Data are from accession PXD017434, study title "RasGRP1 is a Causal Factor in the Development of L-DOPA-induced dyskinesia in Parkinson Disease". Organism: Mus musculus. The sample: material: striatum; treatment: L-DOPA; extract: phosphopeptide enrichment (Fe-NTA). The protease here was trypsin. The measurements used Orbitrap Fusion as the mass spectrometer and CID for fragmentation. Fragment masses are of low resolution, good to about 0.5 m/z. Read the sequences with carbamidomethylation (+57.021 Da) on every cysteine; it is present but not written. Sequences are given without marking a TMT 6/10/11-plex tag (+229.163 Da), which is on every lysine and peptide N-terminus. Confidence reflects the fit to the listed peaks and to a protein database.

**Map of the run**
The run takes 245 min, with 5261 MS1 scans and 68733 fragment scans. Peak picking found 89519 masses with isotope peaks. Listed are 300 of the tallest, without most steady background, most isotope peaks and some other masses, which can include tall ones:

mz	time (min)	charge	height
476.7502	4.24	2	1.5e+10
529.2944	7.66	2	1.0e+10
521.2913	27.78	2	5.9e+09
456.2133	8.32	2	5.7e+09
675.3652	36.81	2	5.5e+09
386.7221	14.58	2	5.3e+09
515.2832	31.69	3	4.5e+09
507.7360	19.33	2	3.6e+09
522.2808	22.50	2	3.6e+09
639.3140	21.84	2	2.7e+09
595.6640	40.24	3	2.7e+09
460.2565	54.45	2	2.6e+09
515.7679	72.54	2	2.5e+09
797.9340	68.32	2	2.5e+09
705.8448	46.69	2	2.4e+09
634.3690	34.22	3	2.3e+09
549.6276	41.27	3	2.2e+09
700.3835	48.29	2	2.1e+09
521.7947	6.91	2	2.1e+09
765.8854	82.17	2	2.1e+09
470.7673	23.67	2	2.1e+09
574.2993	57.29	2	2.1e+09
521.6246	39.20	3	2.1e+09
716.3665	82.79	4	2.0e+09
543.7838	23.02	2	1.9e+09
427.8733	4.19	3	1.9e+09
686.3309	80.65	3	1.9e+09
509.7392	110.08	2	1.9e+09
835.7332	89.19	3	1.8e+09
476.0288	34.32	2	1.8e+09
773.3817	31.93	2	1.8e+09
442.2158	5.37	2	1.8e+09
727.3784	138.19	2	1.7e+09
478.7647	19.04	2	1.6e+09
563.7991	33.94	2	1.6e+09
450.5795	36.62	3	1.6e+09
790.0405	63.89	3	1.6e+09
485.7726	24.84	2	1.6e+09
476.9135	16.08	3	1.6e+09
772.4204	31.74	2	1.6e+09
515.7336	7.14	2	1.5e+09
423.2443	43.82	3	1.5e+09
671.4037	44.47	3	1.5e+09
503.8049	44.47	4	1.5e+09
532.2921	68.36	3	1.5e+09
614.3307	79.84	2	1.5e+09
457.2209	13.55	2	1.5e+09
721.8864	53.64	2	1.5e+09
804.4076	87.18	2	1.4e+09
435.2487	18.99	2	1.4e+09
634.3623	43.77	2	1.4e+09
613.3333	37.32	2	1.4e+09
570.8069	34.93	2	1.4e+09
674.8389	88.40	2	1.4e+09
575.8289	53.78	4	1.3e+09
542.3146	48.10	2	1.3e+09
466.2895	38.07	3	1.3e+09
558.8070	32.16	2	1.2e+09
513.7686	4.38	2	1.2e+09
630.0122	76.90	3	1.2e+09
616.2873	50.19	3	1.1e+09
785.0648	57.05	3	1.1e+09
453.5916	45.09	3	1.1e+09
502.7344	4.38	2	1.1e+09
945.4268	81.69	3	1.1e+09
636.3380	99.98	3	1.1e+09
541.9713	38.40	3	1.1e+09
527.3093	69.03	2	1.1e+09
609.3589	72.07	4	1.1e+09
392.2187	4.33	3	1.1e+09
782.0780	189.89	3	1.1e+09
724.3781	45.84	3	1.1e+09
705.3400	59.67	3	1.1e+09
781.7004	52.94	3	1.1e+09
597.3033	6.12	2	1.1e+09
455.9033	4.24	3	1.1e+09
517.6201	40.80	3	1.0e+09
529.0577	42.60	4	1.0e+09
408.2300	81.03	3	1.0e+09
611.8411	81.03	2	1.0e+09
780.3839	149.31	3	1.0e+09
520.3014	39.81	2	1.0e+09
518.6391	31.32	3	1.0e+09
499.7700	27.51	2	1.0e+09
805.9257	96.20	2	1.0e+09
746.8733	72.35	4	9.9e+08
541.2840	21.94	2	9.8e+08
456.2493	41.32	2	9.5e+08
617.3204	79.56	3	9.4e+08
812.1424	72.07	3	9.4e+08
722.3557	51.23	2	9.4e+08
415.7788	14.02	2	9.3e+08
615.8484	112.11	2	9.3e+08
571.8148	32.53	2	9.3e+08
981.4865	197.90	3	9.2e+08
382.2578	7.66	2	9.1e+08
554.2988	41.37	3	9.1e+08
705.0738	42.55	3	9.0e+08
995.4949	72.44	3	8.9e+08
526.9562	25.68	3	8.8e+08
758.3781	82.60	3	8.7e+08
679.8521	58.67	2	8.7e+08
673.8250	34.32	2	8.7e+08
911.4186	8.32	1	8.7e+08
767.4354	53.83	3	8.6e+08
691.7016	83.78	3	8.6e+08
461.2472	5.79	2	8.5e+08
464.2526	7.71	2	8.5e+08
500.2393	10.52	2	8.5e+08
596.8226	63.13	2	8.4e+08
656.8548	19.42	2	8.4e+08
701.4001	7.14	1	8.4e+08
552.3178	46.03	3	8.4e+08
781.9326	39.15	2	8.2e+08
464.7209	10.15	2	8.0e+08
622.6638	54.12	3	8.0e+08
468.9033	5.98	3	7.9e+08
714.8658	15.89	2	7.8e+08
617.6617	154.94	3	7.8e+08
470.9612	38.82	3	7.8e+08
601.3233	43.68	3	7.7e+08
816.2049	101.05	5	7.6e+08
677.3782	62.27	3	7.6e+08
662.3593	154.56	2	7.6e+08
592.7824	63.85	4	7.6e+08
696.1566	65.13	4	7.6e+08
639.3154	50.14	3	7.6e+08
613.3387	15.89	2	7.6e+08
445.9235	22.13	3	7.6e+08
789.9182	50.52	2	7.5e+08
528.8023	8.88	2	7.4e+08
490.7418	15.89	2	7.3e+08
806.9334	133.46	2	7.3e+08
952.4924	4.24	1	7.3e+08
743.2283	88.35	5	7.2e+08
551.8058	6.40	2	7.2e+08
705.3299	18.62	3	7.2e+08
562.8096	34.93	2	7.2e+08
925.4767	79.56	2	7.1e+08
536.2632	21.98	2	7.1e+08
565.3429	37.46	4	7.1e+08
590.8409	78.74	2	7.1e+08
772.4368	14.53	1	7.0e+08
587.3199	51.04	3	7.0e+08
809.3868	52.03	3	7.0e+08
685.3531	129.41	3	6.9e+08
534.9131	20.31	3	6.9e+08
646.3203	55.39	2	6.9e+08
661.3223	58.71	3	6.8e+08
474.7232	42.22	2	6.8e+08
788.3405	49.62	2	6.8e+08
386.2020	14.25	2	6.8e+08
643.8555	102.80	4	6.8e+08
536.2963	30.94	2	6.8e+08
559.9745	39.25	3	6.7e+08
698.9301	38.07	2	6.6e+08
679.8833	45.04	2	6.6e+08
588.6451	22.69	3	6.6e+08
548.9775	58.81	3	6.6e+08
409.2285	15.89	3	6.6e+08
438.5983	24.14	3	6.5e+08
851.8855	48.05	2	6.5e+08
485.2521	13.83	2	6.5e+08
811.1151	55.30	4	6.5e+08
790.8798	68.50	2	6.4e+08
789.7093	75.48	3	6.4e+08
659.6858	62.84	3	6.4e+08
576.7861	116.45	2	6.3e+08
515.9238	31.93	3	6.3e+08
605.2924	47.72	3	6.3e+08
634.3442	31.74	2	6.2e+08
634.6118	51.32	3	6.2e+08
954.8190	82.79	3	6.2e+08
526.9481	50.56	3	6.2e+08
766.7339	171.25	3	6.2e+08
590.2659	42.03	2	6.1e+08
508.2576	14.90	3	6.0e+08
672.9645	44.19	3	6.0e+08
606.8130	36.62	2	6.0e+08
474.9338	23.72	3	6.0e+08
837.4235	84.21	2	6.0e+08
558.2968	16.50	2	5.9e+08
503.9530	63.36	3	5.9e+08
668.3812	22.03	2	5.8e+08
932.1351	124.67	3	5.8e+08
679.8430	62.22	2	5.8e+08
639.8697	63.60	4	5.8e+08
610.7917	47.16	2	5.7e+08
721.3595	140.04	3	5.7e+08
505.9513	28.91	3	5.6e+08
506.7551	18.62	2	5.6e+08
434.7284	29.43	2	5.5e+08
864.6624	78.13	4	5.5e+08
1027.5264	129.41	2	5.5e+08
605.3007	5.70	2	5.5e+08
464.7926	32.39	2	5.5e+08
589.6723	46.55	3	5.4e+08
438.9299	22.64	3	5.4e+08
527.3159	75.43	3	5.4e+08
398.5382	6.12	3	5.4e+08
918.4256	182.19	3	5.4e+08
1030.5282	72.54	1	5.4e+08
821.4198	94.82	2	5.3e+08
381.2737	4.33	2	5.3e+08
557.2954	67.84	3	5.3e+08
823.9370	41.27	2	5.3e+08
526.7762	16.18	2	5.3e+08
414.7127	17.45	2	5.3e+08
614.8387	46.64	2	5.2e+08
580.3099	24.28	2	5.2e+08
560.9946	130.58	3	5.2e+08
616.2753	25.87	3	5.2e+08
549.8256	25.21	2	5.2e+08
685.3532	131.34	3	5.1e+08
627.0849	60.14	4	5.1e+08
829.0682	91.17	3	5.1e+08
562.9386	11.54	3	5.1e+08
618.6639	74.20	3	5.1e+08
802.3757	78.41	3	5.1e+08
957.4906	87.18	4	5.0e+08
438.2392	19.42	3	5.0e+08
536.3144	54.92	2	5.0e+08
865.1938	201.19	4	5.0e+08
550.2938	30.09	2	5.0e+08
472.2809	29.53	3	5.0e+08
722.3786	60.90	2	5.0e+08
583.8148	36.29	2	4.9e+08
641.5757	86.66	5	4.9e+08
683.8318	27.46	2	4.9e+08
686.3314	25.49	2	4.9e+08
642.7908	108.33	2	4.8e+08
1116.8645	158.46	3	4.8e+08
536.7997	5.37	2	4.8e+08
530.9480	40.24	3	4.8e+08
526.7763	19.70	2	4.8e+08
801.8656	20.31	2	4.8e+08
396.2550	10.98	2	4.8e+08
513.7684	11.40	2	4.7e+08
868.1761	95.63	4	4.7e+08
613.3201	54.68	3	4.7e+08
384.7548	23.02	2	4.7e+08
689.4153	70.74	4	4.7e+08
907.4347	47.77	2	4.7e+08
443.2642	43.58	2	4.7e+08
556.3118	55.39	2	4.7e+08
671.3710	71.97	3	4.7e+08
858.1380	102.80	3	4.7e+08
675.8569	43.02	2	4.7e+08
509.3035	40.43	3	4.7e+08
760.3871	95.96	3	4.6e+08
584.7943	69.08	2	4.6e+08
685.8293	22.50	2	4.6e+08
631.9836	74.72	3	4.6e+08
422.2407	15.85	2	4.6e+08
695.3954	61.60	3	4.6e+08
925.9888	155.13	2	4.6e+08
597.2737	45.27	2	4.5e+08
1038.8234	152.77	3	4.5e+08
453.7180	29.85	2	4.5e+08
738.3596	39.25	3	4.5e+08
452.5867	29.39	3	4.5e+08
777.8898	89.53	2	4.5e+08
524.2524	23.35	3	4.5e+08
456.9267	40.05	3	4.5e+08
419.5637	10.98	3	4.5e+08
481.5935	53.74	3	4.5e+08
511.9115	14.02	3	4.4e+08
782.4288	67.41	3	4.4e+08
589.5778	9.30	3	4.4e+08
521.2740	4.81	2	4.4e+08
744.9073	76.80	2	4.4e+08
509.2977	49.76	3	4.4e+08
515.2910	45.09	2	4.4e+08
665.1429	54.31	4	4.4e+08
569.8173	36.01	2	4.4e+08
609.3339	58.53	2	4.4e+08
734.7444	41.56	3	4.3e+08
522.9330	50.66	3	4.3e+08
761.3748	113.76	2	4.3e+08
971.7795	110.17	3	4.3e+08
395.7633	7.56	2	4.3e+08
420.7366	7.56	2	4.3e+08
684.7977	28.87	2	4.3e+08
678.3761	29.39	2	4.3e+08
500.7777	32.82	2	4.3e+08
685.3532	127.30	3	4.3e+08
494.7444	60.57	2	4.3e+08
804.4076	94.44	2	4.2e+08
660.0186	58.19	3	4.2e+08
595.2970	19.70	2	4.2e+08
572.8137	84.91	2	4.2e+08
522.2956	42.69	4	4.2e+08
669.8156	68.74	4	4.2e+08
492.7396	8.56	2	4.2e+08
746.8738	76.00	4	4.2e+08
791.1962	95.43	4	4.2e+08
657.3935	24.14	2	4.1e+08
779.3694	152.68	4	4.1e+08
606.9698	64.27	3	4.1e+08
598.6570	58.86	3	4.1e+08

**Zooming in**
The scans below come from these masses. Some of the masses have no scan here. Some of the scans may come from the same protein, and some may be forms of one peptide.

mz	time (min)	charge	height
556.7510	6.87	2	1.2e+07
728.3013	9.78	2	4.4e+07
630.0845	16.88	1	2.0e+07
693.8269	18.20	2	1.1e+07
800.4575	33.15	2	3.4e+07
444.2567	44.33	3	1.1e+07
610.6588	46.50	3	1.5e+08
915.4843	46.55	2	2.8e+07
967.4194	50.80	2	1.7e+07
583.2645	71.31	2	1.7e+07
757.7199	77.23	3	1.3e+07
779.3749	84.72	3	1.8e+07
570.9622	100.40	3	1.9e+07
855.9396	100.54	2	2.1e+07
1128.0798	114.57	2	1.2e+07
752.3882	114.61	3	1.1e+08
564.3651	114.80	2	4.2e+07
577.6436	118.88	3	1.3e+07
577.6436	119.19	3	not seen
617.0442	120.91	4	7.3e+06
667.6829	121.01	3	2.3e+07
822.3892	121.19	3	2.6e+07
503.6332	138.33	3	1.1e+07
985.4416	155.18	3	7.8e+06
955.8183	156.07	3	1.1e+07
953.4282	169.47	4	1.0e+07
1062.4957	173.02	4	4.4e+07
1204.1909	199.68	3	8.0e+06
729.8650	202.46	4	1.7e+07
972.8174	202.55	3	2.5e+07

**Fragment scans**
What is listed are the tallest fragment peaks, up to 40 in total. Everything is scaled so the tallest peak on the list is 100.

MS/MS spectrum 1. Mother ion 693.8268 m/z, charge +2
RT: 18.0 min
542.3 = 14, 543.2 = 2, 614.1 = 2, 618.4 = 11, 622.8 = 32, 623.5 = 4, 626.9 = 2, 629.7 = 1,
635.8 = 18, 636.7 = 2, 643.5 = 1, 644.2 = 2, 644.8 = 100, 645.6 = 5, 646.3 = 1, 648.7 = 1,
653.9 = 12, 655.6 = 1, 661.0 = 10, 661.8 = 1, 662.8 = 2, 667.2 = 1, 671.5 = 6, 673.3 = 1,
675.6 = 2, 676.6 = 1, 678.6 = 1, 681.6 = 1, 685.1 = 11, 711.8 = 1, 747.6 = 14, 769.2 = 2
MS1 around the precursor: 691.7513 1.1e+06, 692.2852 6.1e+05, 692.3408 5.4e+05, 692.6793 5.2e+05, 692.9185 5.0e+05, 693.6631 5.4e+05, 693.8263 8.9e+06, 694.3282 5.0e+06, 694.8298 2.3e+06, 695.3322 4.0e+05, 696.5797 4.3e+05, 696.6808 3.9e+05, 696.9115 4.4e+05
Top candidate: QTT[+79.9663]EPASSTR - 0.35; QT[+79.9663]TEPASSTR - 0.20
Protein: Synaptotagmin-6 (Syt6, Q9R0N8), if the peptide is right
Labelled peaks (first sequence): 542.3: b3-H3PO4, 543.2: b3-H3PO4 isotope, 618.4: y6, 644.8: precursor-H3PO4 2+, 671.5: b4-H3PO4, 685.1: precursor-H2O 2+, 747.6: y7

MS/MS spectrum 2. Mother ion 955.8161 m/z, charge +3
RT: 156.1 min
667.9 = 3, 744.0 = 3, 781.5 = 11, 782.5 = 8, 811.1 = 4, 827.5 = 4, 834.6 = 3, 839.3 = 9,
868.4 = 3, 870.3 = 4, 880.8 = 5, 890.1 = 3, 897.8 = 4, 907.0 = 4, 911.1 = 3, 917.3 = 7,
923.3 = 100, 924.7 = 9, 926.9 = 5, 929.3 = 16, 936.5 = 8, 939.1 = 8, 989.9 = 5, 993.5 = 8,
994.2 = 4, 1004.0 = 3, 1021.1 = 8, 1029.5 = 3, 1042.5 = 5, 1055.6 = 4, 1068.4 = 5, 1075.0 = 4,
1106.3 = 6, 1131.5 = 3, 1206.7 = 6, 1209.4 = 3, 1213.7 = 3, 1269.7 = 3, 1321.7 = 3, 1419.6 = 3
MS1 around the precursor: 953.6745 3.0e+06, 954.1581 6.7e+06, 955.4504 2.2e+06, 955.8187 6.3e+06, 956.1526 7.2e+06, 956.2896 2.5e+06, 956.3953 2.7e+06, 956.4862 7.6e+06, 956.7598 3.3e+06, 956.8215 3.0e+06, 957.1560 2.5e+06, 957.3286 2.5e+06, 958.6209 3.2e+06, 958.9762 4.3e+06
Top candidate: IYEFPET[+79.9663]DDEEENKLVK - 0.90
Protein: Septin-7 (Septin7, O55131)
Labelled peaks: 781.5: y9 2+, 839.3: b11 2+ or y10 2+, 880.8: y11-H3PO4 2+, 923.3: precursor-H3PO4 3+, 929.3: y11 2+, 993.5: y13-H3PO4 2+, 1042.5: y13 2+, 1206.7: b8-H3PO4, 1321.7: b9-H3PO4, 1419.6: b9

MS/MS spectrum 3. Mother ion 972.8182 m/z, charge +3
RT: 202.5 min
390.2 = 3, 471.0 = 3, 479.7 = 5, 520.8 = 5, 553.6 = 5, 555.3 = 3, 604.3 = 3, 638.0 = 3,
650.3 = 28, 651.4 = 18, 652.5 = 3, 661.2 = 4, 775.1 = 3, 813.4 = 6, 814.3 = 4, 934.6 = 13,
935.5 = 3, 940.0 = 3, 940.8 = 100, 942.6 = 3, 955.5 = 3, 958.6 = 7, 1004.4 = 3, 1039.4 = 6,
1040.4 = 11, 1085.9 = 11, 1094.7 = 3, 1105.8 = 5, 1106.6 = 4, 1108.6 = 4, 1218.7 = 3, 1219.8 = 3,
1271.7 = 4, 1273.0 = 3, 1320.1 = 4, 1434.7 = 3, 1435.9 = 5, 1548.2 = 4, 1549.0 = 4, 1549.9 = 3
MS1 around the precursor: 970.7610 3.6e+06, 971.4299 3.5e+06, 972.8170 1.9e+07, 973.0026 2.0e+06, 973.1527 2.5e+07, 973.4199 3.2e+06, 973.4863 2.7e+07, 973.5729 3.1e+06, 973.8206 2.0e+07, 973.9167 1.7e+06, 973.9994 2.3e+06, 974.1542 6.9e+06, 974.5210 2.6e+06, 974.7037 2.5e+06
Top candidate: STLINSLFLTDLYS[+79.9663]PEYPGPSHR - 0.95
Protein: Septin-7 (Septin7, O55131)
Labelled peaks: 390.2: a2, 650.3: y6, 813.4: y7, 942.6: y8, 958.6: b7, 1039.4: y9, 1105.8: b8, 1108.6: y10-H3PO4, 1218.7: b9, 1271.7: y11-H3PO4, 1434.7: b11

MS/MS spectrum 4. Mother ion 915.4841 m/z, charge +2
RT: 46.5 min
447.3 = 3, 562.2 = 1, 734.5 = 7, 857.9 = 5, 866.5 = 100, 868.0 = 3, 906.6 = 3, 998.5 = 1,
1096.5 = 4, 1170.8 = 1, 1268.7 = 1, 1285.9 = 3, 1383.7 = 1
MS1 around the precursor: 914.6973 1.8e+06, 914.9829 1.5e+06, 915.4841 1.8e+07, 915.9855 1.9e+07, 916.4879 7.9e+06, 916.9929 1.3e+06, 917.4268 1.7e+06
Top candidate: QKS[+79.9663]VDGDDAK - 0.90
Protein: Synaptotagmin-6 (Syt6, Q9R0N8)
Labelled peaks: 447.3: y2, 562.2: y3, 734.5: y5, 866.5: precursor-H3PO4 2+, 906.6: precursor-H2O 2+, 998.5: b5-H3PO4, 1096.5: b5, 1170.8: b7-H3PO4, 1268.7: b7, 1285.9: b8-H3PO4, 1383.7: b8

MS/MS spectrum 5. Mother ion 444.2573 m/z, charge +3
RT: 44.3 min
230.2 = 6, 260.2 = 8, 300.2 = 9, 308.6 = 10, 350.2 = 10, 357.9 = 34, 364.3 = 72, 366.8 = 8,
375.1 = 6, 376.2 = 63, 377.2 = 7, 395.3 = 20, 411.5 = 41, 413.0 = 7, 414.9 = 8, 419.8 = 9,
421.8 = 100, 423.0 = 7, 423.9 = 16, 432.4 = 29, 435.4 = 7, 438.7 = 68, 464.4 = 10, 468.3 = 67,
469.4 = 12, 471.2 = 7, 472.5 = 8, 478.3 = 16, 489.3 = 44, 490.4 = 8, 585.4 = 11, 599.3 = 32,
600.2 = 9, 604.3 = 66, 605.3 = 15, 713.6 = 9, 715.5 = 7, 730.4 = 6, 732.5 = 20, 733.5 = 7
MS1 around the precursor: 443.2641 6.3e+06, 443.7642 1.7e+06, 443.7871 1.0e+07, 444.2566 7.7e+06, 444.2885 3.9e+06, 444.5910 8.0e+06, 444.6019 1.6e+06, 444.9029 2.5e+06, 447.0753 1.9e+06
Top candidate: THMQDLK - 0.90
Protein: Septin-7 (Septin7, O55131) (or a close relative)
Labelled peaks: 300.2: b3 2+, 364.3: b4 2+, 366.8: y4 2+, 376.2: y1, 377.2: y1 isotope, 421.8: b5 2+, 432.4: y5 2+, 468.3: b2, 469.4: b2 isotope, 478.3: b6 2+, 489.3: y2, 490.4: y2 isotope, 599.3: b3, 600.2: b3 isotope, 604.3: y3, 605.3: y3 isotope, 732.5: y4, 733.5: y4 isotope

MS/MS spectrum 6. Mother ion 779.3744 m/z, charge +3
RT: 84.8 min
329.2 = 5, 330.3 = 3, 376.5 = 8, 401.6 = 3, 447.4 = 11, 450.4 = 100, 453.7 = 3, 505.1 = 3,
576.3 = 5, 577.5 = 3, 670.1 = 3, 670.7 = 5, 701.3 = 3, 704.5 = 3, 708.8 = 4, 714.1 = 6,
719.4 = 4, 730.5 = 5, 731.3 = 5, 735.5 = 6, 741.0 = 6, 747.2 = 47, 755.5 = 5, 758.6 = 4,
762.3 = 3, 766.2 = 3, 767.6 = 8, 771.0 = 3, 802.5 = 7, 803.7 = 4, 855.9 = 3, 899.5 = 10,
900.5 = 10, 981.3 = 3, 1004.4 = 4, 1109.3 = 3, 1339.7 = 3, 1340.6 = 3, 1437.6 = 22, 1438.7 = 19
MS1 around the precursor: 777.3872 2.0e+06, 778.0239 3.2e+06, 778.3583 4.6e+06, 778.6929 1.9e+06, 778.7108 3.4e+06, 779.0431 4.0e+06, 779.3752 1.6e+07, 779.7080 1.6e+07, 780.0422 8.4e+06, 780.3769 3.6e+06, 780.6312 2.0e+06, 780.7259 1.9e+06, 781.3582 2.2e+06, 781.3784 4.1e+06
Top candidate: VPTQQS[+79.9663]EDDQPPEEAK - 0.50; VPT[+79.9663]QQSEDDQPPEEAK - 0.35
Protein: 480-kDa ankyrinG (Ank3, W6PPR4)
Labelled peaks (first sequence): 329.2: b1, 401.6: y5 2+, 447.4: y2, 450.4: y6 2+, 576.3: y3, 747.2: precursor-H3PO4 3+, 755.5: a5, 802.5: y5, 899.5: y6, 1004.4: y15 2+, 1339.7: b10-H3PO4, 1437.6: b10, 1438.7: b10 isotope

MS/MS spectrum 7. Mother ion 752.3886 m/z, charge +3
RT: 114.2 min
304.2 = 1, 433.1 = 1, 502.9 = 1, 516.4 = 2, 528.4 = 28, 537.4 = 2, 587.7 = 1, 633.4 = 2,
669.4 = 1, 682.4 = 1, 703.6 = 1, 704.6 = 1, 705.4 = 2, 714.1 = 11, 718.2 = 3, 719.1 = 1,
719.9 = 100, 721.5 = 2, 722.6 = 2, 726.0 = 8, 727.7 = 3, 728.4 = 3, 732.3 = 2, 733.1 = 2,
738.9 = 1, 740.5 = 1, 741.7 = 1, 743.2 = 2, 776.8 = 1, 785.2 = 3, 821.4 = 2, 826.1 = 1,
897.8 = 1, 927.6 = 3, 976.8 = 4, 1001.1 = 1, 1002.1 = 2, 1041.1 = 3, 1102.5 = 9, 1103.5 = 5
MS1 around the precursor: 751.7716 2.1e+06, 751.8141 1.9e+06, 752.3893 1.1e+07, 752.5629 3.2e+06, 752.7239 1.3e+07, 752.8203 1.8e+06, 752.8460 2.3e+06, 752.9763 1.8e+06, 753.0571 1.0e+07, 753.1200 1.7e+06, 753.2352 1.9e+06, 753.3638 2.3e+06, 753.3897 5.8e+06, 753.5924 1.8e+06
Top candidate: GQLTKS[+79.9663]PLAQMEEER - 0.95
Protein: Septin-7 (Septin7, O55131)
Labelled peaks: 528.4: b3 or b6-H3PO4 2+, 633.4: b8-H3PO4 2+, 718.2: b9 2+, 719.9: precursor-H3PO4 3+, 927.6: b13-H3PO4 2+, 1041.1: b14 2+, 1102.5: y9, 1103.5: y9 isotope

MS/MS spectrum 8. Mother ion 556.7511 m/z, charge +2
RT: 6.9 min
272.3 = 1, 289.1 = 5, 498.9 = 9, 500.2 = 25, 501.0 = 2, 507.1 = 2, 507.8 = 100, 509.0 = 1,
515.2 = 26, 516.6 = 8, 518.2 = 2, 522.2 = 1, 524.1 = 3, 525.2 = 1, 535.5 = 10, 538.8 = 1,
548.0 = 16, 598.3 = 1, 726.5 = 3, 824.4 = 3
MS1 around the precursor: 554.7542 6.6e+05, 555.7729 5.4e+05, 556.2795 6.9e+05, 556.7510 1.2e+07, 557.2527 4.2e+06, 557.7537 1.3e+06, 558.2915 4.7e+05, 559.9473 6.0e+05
Top candidate: SNS[+79.9663]PENR - 0.25
Protein: 480-kDa ankyrinG (Ank3, W6PPR4), if the peptide is right
Labelled peaks: 500.2: b3-H3PO4, 501.0: b3-H3PO4 isotope, 507.8: precursor-H3PO4 2+, 515.2: y4, 548.0: precursor-H2O 2+, 598.3: b3, 726.5: b5-H3PO4, 824.4: b5

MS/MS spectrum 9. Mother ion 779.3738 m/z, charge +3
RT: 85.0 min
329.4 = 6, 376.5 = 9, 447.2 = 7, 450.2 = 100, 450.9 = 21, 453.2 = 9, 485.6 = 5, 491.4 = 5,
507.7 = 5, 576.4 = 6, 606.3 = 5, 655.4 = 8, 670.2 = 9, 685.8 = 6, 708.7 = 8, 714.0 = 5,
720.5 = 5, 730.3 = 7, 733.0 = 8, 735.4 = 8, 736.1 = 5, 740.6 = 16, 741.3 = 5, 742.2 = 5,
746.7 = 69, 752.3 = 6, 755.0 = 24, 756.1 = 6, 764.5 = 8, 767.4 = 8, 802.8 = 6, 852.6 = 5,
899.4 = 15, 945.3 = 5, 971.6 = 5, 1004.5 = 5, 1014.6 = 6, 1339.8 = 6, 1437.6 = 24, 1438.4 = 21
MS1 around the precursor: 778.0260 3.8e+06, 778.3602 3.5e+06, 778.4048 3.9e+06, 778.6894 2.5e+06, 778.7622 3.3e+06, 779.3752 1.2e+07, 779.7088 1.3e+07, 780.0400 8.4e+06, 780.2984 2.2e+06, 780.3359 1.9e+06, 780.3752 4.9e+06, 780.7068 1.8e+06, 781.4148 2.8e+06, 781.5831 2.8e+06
Top candidate: VPTQQS[+79.9663]EDDQPPEEAK - 0.55; VPT[+79.9663]QQSEDDQPPEEAK - 0.45
Protein: 480-kDa ankyrinG (Ank3, W6PPR4)
Labelled peaks (first sequence): 329.4: b1, 376.5: y1, 447.2: y2, 450.2: y6 2+, 576.4: y3, 606.3: b9-H3PO4 2+, 670.2: b10-H3PO4 2+, 746.7: precursor-H3PO4 3+, 767.4: b12-H3PO4 2+, 852.6: b6-H3PO4, 899.4: y6, 1004.5: y15 2+, 1339.8: b10-H3PO4, 1437.6: b10, 1438.4: b10 isotope

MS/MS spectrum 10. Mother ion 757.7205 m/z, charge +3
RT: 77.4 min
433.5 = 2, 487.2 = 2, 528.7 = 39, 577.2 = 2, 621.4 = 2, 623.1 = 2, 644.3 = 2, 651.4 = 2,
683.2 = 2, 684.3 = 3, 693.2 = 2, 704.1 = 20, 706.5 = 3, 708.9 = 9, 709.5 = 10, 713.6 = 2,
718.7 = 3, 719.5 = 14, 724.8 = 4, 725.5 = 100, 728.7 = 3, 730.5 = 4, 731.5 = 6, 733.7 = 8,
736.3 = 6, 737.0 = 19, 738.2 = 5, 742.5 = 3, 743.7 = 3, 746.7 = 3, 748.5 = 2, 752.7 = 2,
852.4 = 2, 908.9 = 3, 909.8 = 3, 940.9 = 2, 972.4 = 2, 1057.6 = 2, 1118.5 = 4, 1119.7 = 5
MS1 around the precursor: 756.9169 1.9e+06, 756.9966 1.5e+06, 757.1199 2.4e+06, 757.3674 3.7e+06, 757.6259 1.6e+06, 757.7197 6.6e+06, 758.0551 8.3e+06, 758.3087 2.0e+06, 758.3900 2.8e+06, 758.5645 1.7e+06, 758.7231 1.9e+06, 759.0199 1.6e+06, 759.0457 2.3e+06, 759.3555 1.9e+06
Top candidate: GQLTKS[+79.9663]PLAQM[+15.9949]EEER - 0.85; GQLT[+79.9663]KSPLAQM[+15.9949]EEER - 0.05
Protein: Septin-7 (Septin7, O55131)
Labelled peaks (first sequence): 528.7: b3 or b6-H3PO4 2+, 577.2: b7-H3PO4 2+, 709.5: y5, 725.5: precursor-H3PO4 3+

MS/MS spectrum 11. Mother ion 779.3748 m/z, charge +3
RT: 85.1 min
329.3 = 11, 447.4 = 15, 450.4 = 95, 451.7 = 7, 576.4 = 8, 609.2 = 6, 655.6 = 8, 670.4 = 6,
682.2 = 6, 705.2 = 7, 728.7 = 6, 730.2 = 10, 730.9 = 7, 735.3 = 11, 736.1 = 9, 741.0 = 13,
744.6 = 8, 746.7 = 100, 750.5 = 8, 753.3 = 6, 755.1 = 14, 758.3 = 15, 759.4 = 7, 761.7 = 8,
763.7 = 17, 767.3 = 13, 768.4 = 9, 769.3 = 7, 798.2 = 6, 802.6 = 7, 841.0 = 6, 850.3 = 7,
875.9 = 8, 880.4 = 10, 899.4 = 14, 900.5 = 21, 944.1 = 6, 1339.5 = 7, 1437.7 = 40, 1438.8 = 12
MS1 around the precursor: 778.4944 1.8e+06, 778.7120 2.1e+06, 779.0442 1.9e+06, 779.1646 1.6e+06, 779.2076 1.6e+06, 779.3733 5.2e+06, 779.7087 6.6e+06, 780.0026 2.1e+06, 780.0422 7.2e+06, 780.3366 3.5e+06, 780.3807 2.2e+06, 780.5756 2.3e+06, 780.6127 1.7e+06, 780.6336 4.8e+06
Top candidate: VPTQQS[+79.9663]EDDQPPEEAK - 0.60; VPT[+79.9663]QQSEDDQPPEEAK - 0.35
Protein: 480-kDa ankyrinG (Ank3, W6PPR4)
Labelled peaks (first sequence): 329.3: b1, 447.4: y2, 450.4: y6 2+, 576.4: y3, 670.4: b10-H3PO4 2+, 728.7: y11-H3PO4 2+, 746.7: precursor-H3PO4 3+, 767.3: b12-H3PO4 2+, 802.6: y5, 899.4: y6, 1437.7: b10, 1438.8: b10 isotope

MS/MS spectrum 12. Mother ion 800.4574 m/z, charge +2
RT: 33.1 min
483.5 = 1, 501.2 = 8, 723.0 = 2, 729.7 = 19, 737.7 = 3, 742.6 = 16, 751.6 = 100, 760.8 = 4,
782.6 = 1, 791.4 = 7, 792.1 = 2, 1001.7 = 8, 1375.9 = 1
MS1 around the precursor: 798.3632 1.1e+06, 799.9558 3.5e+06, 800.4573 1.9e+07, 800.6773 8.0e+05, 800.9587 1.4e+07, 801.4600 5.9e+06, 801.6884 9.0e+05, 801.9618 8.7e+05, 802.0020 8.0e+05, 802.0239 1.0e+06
Top candidate: TTS[+79.9663]PNKGK - 0.45; T[+79.9663]TSPNKGK - 0.05
Protein: Cold shock domain-containing protein E1 (Csde1, Q91W50), if the peptide is right
Labelled peaks (first sequence): 501.2: b3-H3PO4, 751.6: precursor-H3PO4 2+, 791.4: precursor-H2O 2+, 1001.7: y5

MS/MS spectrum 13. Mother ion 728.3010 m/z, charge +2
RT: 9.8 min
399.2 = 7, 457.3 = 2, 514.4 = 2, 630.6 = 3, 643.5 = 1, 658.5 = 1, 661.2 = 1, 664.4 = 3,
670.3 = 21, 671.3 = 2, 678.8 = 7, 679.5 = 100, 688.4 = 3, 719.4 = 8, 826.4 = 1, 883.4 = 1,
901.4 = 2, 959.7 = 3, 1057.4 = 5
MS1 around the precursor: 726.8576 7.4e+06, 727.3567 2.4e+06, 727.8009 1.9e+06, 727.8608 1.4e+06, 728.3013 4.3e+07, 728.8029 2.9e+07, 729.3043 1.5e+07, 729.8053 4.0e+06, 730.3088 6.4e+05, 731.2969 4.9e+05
Top candidate: ASS[+79.9663]EEEDHSR - 0.60; AS[+79.9663]SEEEDHSR - 0.30
Protein: 480-kDa ankyrinG (Ank3, W6PPR4)
Labelled peaks (first sequence): 399.2: y3, 457.3: b3-H3PO4, 514.4: y4, 679.5: precursor-H3PO4 2+, 719.4: precursor-H2O 2+, 883.4: y7-H2O

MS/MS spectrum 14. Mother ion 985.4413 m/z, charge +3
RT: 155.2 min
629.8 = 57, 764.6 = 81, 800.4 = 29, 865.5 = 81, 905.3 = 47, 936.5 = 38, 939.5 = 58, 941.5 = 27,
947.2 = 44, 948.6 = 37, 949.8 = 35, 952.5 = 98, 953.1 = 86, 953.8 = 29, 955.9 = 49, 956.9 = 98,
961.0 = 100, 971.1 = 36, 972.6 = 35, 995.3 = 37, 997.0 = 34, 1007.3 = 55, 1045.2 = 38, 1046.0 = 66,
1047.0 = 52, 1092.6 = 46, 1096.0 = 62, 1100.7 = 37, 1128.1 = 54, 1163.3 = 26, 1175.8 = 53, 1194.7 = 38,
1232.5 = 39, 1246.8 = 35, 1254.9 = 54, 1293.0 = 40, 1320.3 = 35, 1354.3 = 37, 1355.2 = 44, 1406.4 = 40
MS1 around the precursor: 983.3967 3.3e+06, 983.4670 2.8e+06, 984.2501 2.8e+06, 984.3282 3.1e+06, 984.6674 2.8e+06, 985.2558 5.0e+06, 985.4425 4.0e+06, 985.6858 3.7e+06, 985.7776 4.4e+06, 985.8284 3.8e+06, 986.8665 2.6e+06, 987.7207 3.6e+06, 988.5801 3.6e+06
Top candidate: LS[+79.9663]DGEYISDGEEGEDAITGDTDK - 0.25; LSDGEYIS[+79.9663]DGEEGEDAITGDTDK - 0.20; LSDGEY[+79.9663]ISDGEEGEDAITGDTDK - 0.10
Protein: 480-kDa ankyrinG (Ank3, W6PPR4), if the peptide is right
Labelled peaks (first sequence): 764.6: y5, 865.5: y6, 953.1: precursor-H3PO4 3+, 1096.0: b18 2+, 1232.5: b21 2+

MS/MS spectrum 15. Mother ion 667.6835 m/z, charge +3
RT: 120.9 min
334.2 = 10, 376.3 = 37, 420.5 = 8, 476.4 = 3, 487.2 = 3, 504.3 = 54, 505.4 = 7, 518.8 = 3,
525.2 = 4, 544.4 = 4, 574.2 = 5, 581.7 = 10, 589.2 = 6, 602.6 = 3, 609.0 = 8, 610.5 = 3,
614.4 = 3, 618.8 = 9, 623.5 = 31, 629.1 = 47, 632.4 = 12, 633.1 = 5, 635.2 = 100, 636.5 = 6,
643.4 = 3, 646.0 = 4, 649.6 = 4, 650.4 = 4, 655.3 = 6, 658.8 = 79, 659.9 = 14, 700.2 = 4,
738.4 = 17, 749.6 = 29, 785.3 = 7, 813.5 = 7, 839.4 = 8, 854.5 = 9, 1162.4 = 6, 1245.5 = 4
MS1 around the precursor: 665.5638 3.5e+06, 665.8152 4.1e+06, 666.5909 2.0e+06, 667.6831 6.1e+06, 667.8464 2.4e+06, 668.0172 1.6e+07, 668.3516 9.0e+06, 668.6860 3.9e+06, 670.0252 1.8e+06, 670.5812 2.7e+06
Top candidate: TEEPVS[+79.9663]PLTAYQK - 0.99
Protein: 480-kDa ankyrinG (Ank3, W6PPR4)
Labelled peaks: 334.2: y3 2+, 376.3: y1, 420.5: y5 2+, 476.4: b7-H3PO4 2+, 487.2: y2-NH3, 504.3: y2, 505.4: y2 isotope, 581.7: b8 2+, 589.2: b3, 618.8: b10-H3PO4 2+, 623.5: b9-H2O 2+, 632.4: b9 2+, 635.2: precursor-H3PO4 3+, 650.4: y3-NH3, 658.8: y9 2+ or b10-H2O 2+, 700.2: b11-H3PO4 2+, 738.4: y4, 749.6: b11 2+, 785.3: b5, 813.5: b12 2+, 839.4: y5, 854.5: b6-H3PO4, 1162.4: b8, 1245.5: b9-H2O

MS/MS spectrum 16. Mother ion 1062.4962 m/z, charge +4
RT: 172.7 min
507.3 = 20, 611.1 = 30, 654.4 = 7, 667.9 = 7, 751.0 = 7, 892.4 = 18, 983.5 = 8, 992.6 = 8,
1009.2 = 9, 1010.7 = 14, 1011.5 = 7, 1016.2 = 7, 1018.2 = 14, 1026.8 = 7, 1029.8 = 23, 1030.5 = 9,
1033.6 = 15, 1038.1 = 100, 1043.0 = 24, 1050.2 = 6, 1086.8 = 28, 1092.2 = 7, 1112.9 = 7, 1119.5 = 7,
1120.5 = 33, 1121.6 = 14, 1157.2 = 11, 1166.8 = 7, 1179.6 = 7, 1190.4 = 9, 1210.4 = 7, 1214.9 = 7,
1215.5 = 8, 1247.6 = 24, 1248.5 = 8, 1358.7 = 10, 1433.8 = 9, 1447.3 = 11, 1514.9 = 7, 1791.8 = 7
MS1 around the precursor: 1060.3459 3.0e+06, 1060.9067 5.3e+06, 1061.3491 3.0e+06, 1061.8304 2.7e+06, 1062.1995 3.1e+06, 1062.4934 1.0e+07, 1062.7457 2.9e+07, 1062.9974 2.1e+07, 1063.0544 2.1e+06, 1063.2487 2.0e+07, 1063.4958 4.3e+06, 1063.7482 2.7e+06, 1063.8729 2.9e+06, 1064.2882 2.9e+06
Top candidate: EFITGDVEPTDAESAWHS[+79.9663]ENEEEDKLAGDMK - 0.80; EFITGDVEPTDAES[+79.9663]AWHSENEEEDKLAGDMK - 0.15
Protein: Nucleosome assembly protein 1-like 4 (Nap1l4, Q78ZA7)
Labelled peaks (first sequence): 507.3: y2, 611.1: y7 2+, 892.4: b6, 983.5: y13 2+, 1010.7: y23-H3PO4 3+ or y22 3+, 1018.2: y14-H3PO4 2+, 1038.1: precursor-H3PO4 4+, 1086.8: y15-H3PO4 2+ or y25-H3PO4 3+, 1119.5: y25 3+, 1120.5: b8, 1121.6: b8 isotope, 1157.2: b19-H3PO4 2+, 1166.8: b26 3+, 1179.6: y16-H3PO4 2+, 1190.4: b27 3+, 1210.4: y28 3+, 1215.5: y29-H3PO4 3+ or y17-H3PO4 2+, 1247.6: b29 3+, 1358.7: y20-H3PO4 2+, 1433.8: b11, 1791.8: b15

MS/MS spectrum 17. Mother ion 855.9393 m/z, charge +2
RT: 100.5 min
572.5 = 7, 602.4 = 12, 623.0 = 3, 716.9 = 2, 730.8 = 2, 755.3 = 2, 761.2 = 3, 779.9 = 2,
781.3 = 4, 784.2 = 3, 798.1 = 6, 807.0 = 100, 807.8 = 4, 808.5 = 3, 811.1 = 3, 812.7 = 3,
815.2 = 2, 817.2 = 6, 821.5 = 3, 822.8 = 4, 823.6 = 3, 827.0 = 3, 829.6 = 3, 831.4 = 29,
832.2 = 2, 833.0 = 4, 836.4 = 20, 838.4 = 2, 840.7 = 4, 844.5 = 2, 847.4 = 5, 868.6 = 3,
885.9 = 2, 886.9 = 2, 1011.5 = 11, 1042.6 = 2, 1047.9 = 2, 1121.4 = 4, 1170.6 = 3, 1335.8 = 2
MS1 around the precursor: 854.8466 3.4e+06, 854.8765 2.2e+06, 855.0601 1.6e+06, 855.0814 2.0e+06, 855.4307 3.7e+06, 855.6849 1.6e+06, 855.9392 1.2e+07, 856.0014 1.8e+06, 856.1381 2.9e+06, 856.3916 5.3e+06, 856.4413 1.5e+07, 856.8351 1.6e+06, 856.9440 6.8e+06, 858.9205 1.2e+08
Top candidate: LNDELQS[+79.9663]PEK - 0.90
Protein: 480-kDa ankyrinG (Ank3, W6PPR4)
Labelled peaks: 572.5: b3, 602.4: y3, 807.0: precursor-H3PO4 2+, 1011.5: b7-H3PO4, 1335.8: b9

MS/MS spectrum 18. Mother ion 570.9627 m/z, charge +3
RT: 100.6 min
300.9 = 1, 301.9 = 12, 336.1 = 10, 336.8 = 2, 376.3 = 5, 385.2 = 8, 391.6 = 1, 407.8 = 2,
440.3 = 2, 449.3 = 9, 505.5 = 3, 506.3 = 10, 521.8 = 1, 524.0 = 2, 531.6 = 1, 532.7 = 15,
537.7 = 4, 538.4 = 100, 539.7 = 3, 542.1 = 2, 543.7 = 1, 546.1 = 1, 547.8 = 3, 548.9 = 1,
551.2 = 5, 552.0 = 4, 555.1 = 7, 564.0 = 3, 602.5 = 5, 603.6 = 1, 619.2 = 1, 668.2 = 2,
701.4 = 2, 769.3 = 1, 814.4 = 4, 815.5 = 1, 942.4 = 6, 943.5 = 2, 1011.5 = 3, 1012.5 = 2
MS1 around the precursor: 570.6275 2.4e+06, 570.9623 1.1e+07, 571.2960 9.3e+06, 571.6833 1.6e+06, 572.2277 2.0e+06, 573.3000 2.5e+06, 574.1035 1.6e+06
Top candidate: LNDELQS[+79.9663]PEK - 0.99
Protein: 480-kDa ankyrinG (Ank3, W6PPR4)
Labelled peaks: 301.9: y3 2+, 336.1: y4-H3PO4 2+, 376.3: y1, 385.2: y4 2+, 449.3: y5 2+, 505.5: y2, 538.4: precursor-H3PO4 3+, 602.5: y3, 603.6: y3 isotope, 701.4: b4, 814.4: b5, 815.5: b5 isotope, 942.4: b6, 943.5: b6 isotope, 1011.5: b7-H3PO4, 1012.5: b7-H3PO4 isotope

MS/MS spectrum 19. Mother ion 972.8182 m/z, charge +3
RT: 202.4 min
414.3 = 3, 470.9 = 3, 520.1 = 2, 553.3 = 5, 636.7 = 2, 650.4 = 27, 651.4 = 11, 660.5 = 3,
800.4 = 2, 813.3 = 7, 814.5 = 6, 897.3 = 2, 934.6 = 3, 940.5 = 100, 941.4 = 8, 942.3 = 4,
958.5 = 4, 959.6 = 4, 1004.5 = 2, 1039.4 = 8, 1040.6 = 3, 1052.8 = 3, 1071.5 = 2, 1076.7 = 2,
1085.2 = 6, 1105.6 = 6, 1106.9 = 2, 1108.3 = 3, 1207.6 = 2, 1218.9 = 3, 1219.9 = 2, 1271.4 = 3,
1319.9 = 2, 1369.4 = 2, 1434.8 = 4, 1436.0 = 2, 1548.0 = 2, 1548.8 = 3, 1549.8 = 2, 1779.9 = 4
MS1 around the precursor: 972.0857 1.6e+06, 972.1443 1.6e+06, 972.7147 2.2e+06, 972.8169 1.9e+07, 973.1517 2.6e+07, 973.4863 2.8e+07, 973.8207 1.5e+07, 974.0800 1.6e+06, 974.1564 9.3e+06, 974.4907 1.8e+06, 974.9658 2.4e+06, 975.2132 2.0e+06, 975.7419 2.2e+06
The same precursor as scan 3 and at about the same time. Recurring here: that scan's b7, b8, b9, b11, y6, y7 and y9.
Top candidate: STLINSLFLTDLYS[+79.9663]PEYPGPSHR - 0.99
Protein: Septin-7 (Septin7, O55131)
Labelled peaks: 553.3: y5, 650.4: y6, 651.4: y6 isotope, 813.3: y7, 897.3: y15-H2O 2+, 940.5: precursor-H3PO4 3+, 958.5: b7, 1039.4: y9, 1052.8: b16 2+, 1085.2: b17-H3PO4 2+, 1105.6: b8, 1108.3: y10-H3PO4, 1218.9: b9, 1219.9: b9 isotope, 1271.4: y11-H3PO4, 1319.9: b10, 1369.4: y11, 1434.8: b11, 1436.0: b11 isotope, 1548.0: b12, 1779.9: b14-H3PO4

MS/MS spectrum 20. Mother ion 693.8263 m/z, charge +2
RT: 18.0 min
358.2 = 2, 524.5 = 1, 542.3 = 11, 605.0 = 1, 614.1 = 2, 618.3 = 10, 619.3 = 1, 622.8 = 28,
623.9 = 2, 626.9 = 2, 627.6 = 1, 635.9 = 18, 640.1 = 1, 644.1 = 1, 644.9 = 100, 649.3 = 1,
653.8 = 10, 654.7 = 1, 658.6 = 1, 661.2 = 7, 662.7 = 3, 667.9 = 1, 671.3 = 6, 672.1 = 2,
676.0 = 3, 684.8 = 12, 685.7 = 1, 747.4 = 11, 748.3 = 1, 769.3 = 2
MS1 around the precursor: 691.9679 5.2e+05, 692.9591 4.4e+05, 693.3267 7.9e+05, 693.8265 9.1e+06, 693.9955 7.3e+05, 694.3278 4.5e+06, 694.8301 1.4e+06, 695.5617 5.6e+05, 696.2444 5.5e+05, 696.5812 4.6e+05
Top candidate: QTT[+79.9663]EPASSTR - 0.60; QT[+79.9663]TEPASSTR - 0.30
Protein: Synaptotagmin-6 (Syt6, Q9R0N8)
Labelled peaks (first sequence): 542.3: b3-H3PO4, 618.3: y6, 619.3: y6 isotope, 644.9: precursor-H3PO4 2+, 671.3: b4-H3PO4, 672.1: b4-H3PO4 isotope, 684.8: precursor-H2O 2+, 747.4: y7, 748.3: y7 isotope

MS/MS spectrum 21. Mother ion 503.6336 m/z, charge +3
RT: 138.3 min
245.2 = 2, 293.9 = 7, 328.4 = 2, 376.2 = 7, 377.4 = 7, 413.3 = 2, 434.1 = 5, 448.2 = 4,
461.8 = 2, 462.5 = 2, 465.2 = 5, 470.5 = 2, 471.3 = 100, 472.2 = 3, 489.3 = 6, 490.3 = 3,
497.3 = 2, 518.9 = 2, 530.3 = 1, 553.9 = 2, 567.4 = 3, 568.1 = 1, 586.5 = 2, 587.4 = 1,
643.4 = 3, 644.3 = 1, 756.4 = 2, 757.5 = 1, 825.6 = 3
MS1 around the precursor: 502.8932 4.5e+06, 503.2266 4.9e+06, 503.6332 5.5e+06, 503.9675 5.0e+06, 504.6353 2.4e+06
Top candidate: SAAALLS[+79.9663]PIK - 0.99
Protein: 480-kDa ankyrinG (Ank3, W6PPR4)
Labelled peaks: 245.2: y2 2+, 328.4: y4-H3PO4 2+, 376.2: y1, 413.3: b7-H3PO4 2+, 471.3: precursor-H3PO4 3+, 489.3: y2, 530.3: b4, 567.4: b9 2+, 643.4: b5, 644.3: b5 isotope, 756.4: b6

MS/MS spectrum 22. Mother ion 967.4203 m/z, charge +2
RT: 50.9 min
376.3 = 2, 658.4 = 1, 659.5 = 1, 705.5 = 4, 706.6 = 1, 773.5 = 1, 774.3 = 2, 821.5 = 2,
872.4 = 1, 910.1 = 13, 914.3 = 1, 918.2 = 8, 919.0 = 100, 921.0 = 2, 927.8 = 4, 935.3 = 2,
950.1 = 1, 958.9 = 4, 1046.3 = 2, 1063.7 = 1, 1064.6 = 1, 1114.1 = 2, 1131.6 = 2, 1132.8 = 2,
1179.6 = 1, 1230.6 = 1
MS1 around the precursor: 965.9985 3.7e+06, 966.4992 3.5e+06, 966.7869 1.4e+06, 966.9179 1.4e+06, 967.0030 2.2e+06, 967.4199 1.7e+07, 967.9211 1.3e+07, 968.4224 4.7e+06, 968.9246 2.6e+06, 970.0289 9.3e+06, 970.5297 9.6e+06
Top candidate: ETES[+79.9663]DQDDEAEK - 0.55; ET[+79.9663]ESDQDDEAEK - 0.35
Protein: a variant or close relative of 480-kDa ankyrinG (Ank3, W6PPR4)
Labelled peaks (first sequence): 658.4: b4-H3PO4, 705.5: y4, 706.6: y4 isotope, 773.5: b5-H3PO4, 1131.6: b8-H3PO4

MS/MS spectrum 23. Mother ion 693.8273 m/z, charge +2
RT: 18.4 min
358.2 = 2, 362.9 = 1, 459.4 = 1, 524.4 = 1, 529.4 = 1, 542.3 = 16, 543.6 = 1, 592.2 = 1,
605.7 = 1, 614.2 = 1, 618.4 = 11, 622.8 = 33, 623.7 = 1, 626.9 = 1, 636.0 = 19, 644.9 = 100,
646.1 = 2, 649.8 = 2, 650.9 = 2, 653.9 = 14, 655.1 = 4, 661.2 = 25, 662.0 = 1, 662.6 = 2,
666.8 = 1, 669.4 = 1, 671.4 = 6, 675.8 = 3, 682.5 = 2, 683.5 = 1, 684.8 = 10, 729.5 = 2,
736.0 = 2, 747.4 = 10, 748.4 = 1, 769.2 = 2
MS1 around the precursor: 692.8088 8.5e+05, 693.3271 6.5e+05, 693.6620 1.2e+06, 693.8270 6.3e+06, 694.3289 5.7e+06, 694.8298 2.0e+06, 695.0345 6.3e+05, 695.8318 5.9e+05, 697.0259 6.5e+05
Top candidate: QTT[+79.9663]EPASSTR - 0.90; QT[+79.9663]TEPASSTR - 0.05
Protein: Synaptotagmin-6 (Syt6, Q9R0N8)
Labelled peaks (first sequence): 542.3: b3-H3PO4, 618.4: y6, 644.9: precursor-H3PO4 2+, 671.4: b4-H3PO4, 684.8: precursor-H2O 2+, 747.4: y7, 748.4: y7 isotope

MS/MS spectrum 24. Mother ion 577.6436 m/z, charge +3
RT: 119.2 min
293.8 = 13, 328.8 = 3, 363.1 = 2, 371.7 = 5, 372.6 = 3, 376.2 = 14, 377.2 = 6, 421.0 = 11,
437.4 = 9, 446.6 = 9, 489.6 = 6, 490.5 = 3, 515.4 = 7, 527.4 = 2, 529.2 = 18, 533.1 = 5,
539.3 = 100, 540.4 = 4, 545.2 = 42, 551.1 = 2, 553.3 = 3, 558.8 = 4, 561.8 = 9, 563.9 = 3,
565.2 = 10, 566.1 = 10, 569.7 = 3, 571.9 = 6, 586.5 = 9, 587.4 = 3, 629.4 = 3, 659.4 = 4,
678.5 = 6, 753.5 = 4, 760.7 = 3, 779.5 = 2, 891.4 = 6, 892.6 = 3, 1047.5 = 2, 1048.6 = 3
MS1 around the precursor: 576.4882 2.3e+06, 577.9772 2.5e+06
Top candidate: ATMASSLSS[+79.9663]PLK - 0.98
Protein: 480-kDa ankyrinG (Ank3, W6PPR4)
Labelled peaks: 293.8: y3 2+, 371.7: y5-H3PO4 2+, 376.2: y1, 421.0: y5 2+, 437.4: b7-H2O 2+, 446.6: b7 2+, 533.1: b3, 545.2: precursor-H3PO4 3+, 551.1: y9-H3PO4 2+, 586.5: y3, 587.4: y3 isotope, 629.4: b11-H3PO4 2+, 678.5: b11 2+, 753.5: y4, 891.4: b7, 892.6: b7 isotope, 1047.5: b9-H3PO4

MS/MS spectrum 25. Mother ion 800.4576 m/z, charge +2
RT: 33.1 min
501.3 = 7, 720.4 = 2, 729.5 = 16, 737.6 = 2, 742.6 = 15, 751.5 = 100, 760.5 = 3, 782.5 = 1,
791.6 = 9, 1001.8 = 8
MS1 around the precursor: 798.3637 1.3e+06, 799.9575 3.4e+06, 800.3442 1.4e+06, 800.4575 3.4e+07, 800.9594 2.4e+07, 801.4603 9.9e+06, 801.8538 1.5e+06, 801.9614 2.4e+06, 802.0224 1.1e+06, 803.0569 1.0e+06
Top candidate: TTS[+79.9663]PNKGK - 0.50; T[+79.9663]TSPNKGK - 0.05
Protein: Cold shock domain-containing protein E1 (Csde1, Q91W50), if the peptide is right
Labelled peaks (first sequence): 501.3: b3-H3PO4, 751.5: precursor-H3PO4 2+, 791.6: precursor-H2O 2+, 1001.8: y5

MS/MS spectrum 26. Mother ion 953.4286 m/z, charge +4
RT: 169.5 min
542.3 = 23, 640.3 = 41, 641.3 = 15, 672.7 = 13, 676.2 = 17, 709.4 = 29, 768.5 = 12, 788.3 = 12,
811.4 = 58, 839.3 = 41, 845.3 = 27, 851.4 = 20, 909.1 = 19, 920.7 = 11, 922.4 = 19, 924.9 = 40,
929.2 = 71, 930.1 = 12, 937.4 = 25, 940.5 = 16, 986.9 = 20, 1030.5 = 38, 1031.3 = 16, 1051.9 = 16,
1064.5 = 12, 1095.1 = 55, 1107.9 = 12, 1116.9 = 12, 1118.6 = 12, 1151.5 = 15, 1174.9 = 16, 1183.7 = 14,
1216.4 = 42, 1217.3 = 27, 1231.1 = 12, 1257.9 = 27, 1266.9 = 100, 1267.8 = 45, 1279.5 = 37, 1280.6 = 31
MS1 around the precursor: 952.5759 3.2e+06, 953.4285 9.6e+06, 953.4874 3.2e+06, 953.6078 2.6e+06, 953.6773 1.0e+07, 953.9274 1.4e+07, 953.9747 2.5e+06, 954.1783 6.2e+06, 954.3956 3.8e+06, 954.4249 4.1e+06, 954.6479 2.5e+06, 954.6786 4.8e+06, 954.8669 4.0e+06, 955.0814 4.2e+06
Top candidate: SFADENNVFHDPVDGWQNETPSGSLES[+79.9663]PAQAR - 0.85
Protein: 480-kDa ankyrinG (Ank3, W6PPR4)
Labelled peaks: 542.3: y5, 640.3: y12 2+, 709.4: y6, 851.4: b13 2+, 909.1: b14 2+, 920.7: y17-H3PO4 2+, 929.2: precursor-H3PO4 4+, 937.4: b15 2+, 940.5: y9-H3PO4, 1030.5: b16 2+, 1151.5: b18 2+, 1216.4: b19 2+, 1266.9: b20 2+, 1279.5: y12, 1280.6: y12 isotope

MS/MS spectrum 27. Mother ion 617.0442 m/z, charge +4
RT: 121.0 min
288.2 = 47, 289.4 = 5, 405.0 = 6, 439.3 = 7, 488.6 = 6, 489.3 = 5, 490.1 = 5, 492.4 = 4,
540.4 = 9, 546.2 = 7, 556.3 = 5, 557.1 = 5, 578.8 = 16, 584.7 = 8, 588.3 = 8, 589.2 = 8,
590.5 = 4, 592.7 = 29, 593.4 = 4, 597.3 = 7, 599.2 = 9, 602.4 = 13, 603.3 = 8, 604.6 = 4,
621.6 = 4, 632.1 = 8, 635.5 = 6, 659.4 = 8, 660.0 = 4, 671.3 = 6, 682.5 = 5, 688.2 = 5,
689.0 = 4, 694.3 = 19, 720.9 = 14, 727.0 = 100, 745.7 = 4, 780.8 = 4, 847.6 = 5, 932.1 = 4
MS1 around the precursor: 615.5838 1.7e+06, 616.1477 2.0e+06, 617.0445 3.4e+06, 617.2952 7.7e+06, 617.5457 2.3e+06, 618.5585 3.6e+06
Top candidate: LLSQHS[+79.9663]VEYHDDELSDLR - 0.85; LLS[+79.9663]QHSVEYHDDELSDLR - 0.15
Protein: 480-kDa ankyrinG (Ank3, W6PPR4)
Labelled peaks (first sequence): 288.2: y2, 540.4: b11 3+, 578.8: b12 3+, 592.7: precursor-H3PO4 4+, 599.2: y14 3+, 602.4: b8 2+, 632.1: y10 2+, 659.4: b14 3+, 671.3: b4, 694.3: b16-H3PO4 3+, 727.0: b16 3+, 847.6: y7, 932.1: b13 2+

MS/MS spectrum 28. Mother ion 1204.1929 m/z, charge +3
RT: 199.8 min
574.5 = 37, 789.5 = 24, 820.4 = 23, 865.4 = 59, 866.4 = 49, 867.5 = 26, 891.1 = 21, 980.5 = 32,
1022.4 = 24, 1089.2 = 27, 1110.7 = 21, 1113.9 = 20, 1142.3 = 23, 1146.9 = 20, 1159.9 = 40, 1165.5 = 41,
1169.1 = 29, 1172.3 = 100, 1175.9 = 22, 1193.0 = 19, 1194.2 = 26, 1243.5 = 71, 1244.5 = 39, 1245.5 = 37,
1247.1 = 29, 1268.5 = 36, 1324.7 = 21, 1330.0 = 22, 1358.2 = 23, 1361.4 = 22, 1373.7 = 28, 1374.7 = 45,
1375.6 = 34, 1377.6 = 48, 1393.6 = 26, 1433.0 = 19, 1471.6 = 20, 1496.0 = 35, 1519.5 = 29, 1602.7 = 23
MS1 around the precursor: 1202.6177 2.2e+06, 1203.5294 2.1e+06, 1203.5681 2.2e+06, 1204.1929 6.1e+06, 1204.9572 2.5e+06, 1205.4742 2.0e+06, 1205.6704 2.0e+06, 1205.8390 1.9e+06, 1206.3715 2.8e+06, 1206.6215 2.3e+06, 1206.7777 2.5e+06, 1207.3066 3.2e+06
Top candidate: MNVPETMNEVLDMS[+79.9663]DDEGEDAITGDTDK selected as M+1 - 0.20; MNVPETMNEVLDMSDDEGEDAITGDT[+79.9663]DK selected as M+1 - 0.20; MNVPETMNEVLDMSDDEGEDAIT[+79.9663]GDTDK selected as M+1 - 0.15
Protein: a variant or close relative of 480-kDa ankyrinG (Ank3, W6PPR4), if the peptide is right
Labelled peaks (first sequence): 574.5: b3, 865.4: y6, 1374.7: b10, 1375.6: b10 isotope, 1602.7: b12

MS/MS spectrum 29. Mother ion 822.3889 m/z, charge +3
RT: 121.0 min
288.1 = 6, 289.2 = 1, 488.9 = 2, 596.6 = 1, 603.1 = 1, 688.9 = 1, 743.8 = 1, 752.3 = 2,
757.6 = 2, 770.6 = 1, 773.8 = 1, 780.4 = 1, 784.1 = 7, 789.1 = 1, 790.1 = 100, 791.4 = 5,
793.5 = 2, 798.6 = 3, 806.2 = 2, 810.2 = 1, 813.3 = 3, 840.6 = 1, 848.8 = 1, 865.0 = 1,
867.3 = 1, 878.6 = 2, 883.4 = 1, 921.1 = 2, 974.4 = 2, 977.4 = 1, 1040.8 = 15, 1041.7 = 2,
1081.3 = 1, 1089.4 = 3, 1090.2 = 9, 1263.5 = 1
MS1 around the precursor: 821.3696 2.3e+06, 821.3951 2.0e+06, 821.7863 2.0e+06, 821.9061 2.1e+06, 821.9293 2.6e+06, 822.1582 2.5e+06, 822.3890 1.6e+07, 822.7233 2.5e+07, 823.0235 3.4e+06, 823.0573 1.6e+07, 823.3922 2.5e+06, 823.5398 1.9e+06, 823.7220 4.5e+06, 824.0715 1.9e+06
Top candidate: LLSQHS[+79.9663]VEYHDDELSDLR - 0.80; LLS[+79.9663]QHSVEYHDDELSDLR - 0.10
Protein: 480-kDa ankyrinG (Ank3, W6PPR4)
Labelled peaks (first sequence): 288.1: y2, 488.9: b7-H3PO4 2+, 752.3: b10 2+, 790.1: precursor-H3PO4 3+, 791.4: b5-NH3, 1040.8: b16-H3PO4 2+, 1089.4: b16 2+

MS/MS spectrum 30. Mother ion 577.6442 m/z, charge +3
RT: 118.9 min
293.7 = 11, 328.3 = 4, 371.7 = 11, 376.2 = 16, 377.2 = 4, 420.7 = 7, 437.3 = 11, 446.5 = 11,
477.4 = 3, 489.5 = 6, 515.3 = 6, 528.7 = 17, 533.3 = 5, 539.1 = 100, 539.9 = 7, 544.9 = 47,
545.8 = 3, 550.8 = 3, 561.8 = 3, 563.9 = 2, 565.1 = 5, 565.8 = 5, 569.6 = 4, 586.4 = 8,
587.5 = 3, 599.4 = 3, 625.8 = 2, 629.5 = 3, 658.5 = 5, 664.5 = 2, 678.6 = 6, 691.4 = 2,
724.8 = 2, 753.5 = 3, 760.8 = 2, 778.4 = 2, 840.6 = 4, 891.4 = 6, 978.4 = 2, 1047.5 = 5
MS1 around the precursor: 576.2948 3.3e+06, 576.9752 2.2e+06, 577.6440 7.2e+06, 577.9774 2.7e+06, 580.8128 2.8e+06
Same precursor as scan 24 and at about the same time. Recurring here: scan 24's b3, b7, b7 2+, y1, y3, y3 2+, y4 and y5 2+.
Top candidate: ATMASSLSS[+79.9663]PLK - 0.99
Protein: 480-kDa ankyrinG (Ank3, W6PPR4)
Labelled peaks: 293.7: y3 2+, 328.3: y4-H3PO4 2+, 371.7: y5-H3PO4 2+, 376.2: y1, 420.7: y5 2+, 437.3: b7-H2O 2+, 446.5: b7 2+, 477.4: y6 2+, 533.3: b3, 544.9: precursor-H3PO4 3+, 550.8: y9-H3PO4 2+, 586.4: y3, 587.5: y3 isotope, 629.5: b11-H3PO4 2+, 691.4: b5, 753.5: y4, 778.4: b6, 891.4: b7, 978.4: b8, 1047.5: b9-H3PO4

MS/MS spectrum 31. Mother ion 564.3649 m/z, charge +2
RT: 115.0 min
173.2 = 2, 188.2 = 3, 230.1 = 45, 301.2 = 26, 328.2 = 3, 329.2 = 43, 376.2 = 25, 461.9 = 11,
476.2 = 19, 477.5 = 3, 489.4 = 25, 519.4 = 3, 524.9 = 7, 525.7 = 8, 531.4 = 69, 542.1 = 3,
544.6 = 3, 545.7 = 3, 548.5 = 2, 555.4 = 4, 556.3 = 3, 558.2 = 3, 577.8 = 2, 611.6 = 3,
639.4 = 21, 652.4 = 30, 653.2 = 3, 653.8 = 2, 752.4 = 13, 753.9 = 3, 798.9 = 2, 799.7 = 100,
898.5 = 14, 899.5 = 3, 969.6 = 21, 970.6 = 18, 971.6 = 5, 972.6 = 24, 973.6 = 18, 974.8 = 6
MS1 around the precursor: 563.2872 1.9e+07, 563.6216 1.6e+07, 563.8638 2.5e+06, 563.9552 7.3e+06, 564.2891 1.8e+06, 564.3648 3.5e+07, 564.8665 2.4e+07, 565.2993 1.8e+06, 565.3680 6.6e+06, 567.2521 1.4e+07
Top candidate: unidentified

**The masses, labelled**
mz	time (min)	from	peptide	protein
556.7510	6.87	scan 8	SNS[+79.9663]PENR (only a guess)	Ank3, if the peptide is right
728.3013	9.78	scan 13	ASS[+79.9663]EEEDHSR (site uncertain)	Ank3
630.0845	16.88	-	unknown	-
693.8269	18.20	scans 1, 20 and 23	QTT[+79.9663]EPASSTR (site uncertain)	Syt6
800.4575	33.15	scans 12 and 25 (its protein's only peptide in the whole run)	TTS[+79.9663]PNKGK (only a guess)	Csde1, if the peptide is right (rests on one peptide)
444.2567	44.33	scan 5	THMQDLK	Septin7 (or a close relative)
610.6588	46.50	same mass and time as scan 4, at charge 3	QKS[+79.9663]VDGDDAK	Syt6
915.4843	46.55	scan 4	QKS[+79.9663]VDGDDAK	Syt6
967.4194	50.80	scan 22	ETES[+79.9663]DQDDEAEK (site uncertain)	a variant or close relative of Ank3
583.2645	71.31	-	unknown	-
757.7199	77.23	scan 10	GQLTKS[+79.9663]PLAQM[+15.9949]EEER (site uncertain)	Septin7
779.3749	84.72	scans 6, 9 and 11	VPTQQS[+79.9663]EDDQPPEEAK (site uncertain)	Ank3
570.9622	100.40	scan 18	LNDELQS[+79.9663]PEK	Ank3
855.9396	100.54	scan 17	LNDELQS[+79.9663]PEK	Ank3
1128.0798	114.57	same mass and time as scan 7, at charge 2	GQLTKS[+79.9663]PLAQMEEER	Septin7
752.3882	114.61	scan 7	GQLTKS[+79.9663]PLAQMEEER	Septin7
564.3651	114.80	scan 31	unknown	-
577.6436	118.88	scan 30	ATMASSLSS[+79.9663]PLK	Ank3
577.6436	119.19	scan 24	ATMASSLSS[+79.9663]PLK	Ank3
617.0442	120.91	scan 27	LLSQHS[+79.9663]VEYHDDELSDLR (site uncertain)	Ank3
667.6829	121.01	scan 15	TEEPVS[+79.9663]PLTAYQK	Ank3
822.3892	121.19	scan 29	LLSQHS[+79.9663]VEYHDDELSDLR (site uncertain)	Ank3
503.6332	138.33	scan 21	SAAALLS[+79.9663]PIK	Ank3
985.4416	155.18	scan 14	LS[+79.9663]DGEYISDGEEGEDAITGDTDK (only a guess)	Ank3, if the peptide is right
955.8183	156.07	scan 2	IYEFPET[+79.9663]DDEEENKLVK	Septin7
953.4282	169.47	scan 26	SFADENNVFHDPVDGWQNETPSGSLES[+79.9663]PAQAR	Ank3
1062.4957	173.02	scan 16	EFITGDVEPTDAESAWHS[+79.9663]ENEEEDKLAGDMK (site uncertain)	Nap1l4
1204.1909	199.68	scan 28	MNVPETMNEVLDMS[+79.9663]DDEGEDAITGDTDK selected as M+1 (only a guess)	a variant or close relative of Ank3, if the peptide is right
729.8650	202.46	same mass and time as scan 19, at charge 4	STLINSLFLTDLYS[+79.9663]PEYPGPSHR	Septin7
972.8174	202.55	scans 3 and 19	STLINSLFLTDLYS[+79.9663]PEYPGPSHR	Septin7

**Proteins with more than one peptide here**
- Scans 2, 3, 5, 7, 10 and 19: 4 peptides of Septin-7 (Septin7, O55131). These scans cover residues 63-85, 221-237, 291-297 and 328-342 of its 436 residues. 1 of the peptides could also come from a close relative.
- Scans 4, 20 and 23: 2 peptides of Synaptotagmin-6 (Syt6, Q9R0N8). These scans cover residues 162-171 and 215-224 of its 511 residues. Scan 1 may belong here too.
- Scans 6, 9, 11, 13, 15, 17, 18, 21, 22, 24, 26, 27, 29 and 30: 9 peptides of 480-kDa ankyrinG (Ank3, W6PPR4) or of its close relatives. Scans 8, 14 and 28 may belong here too.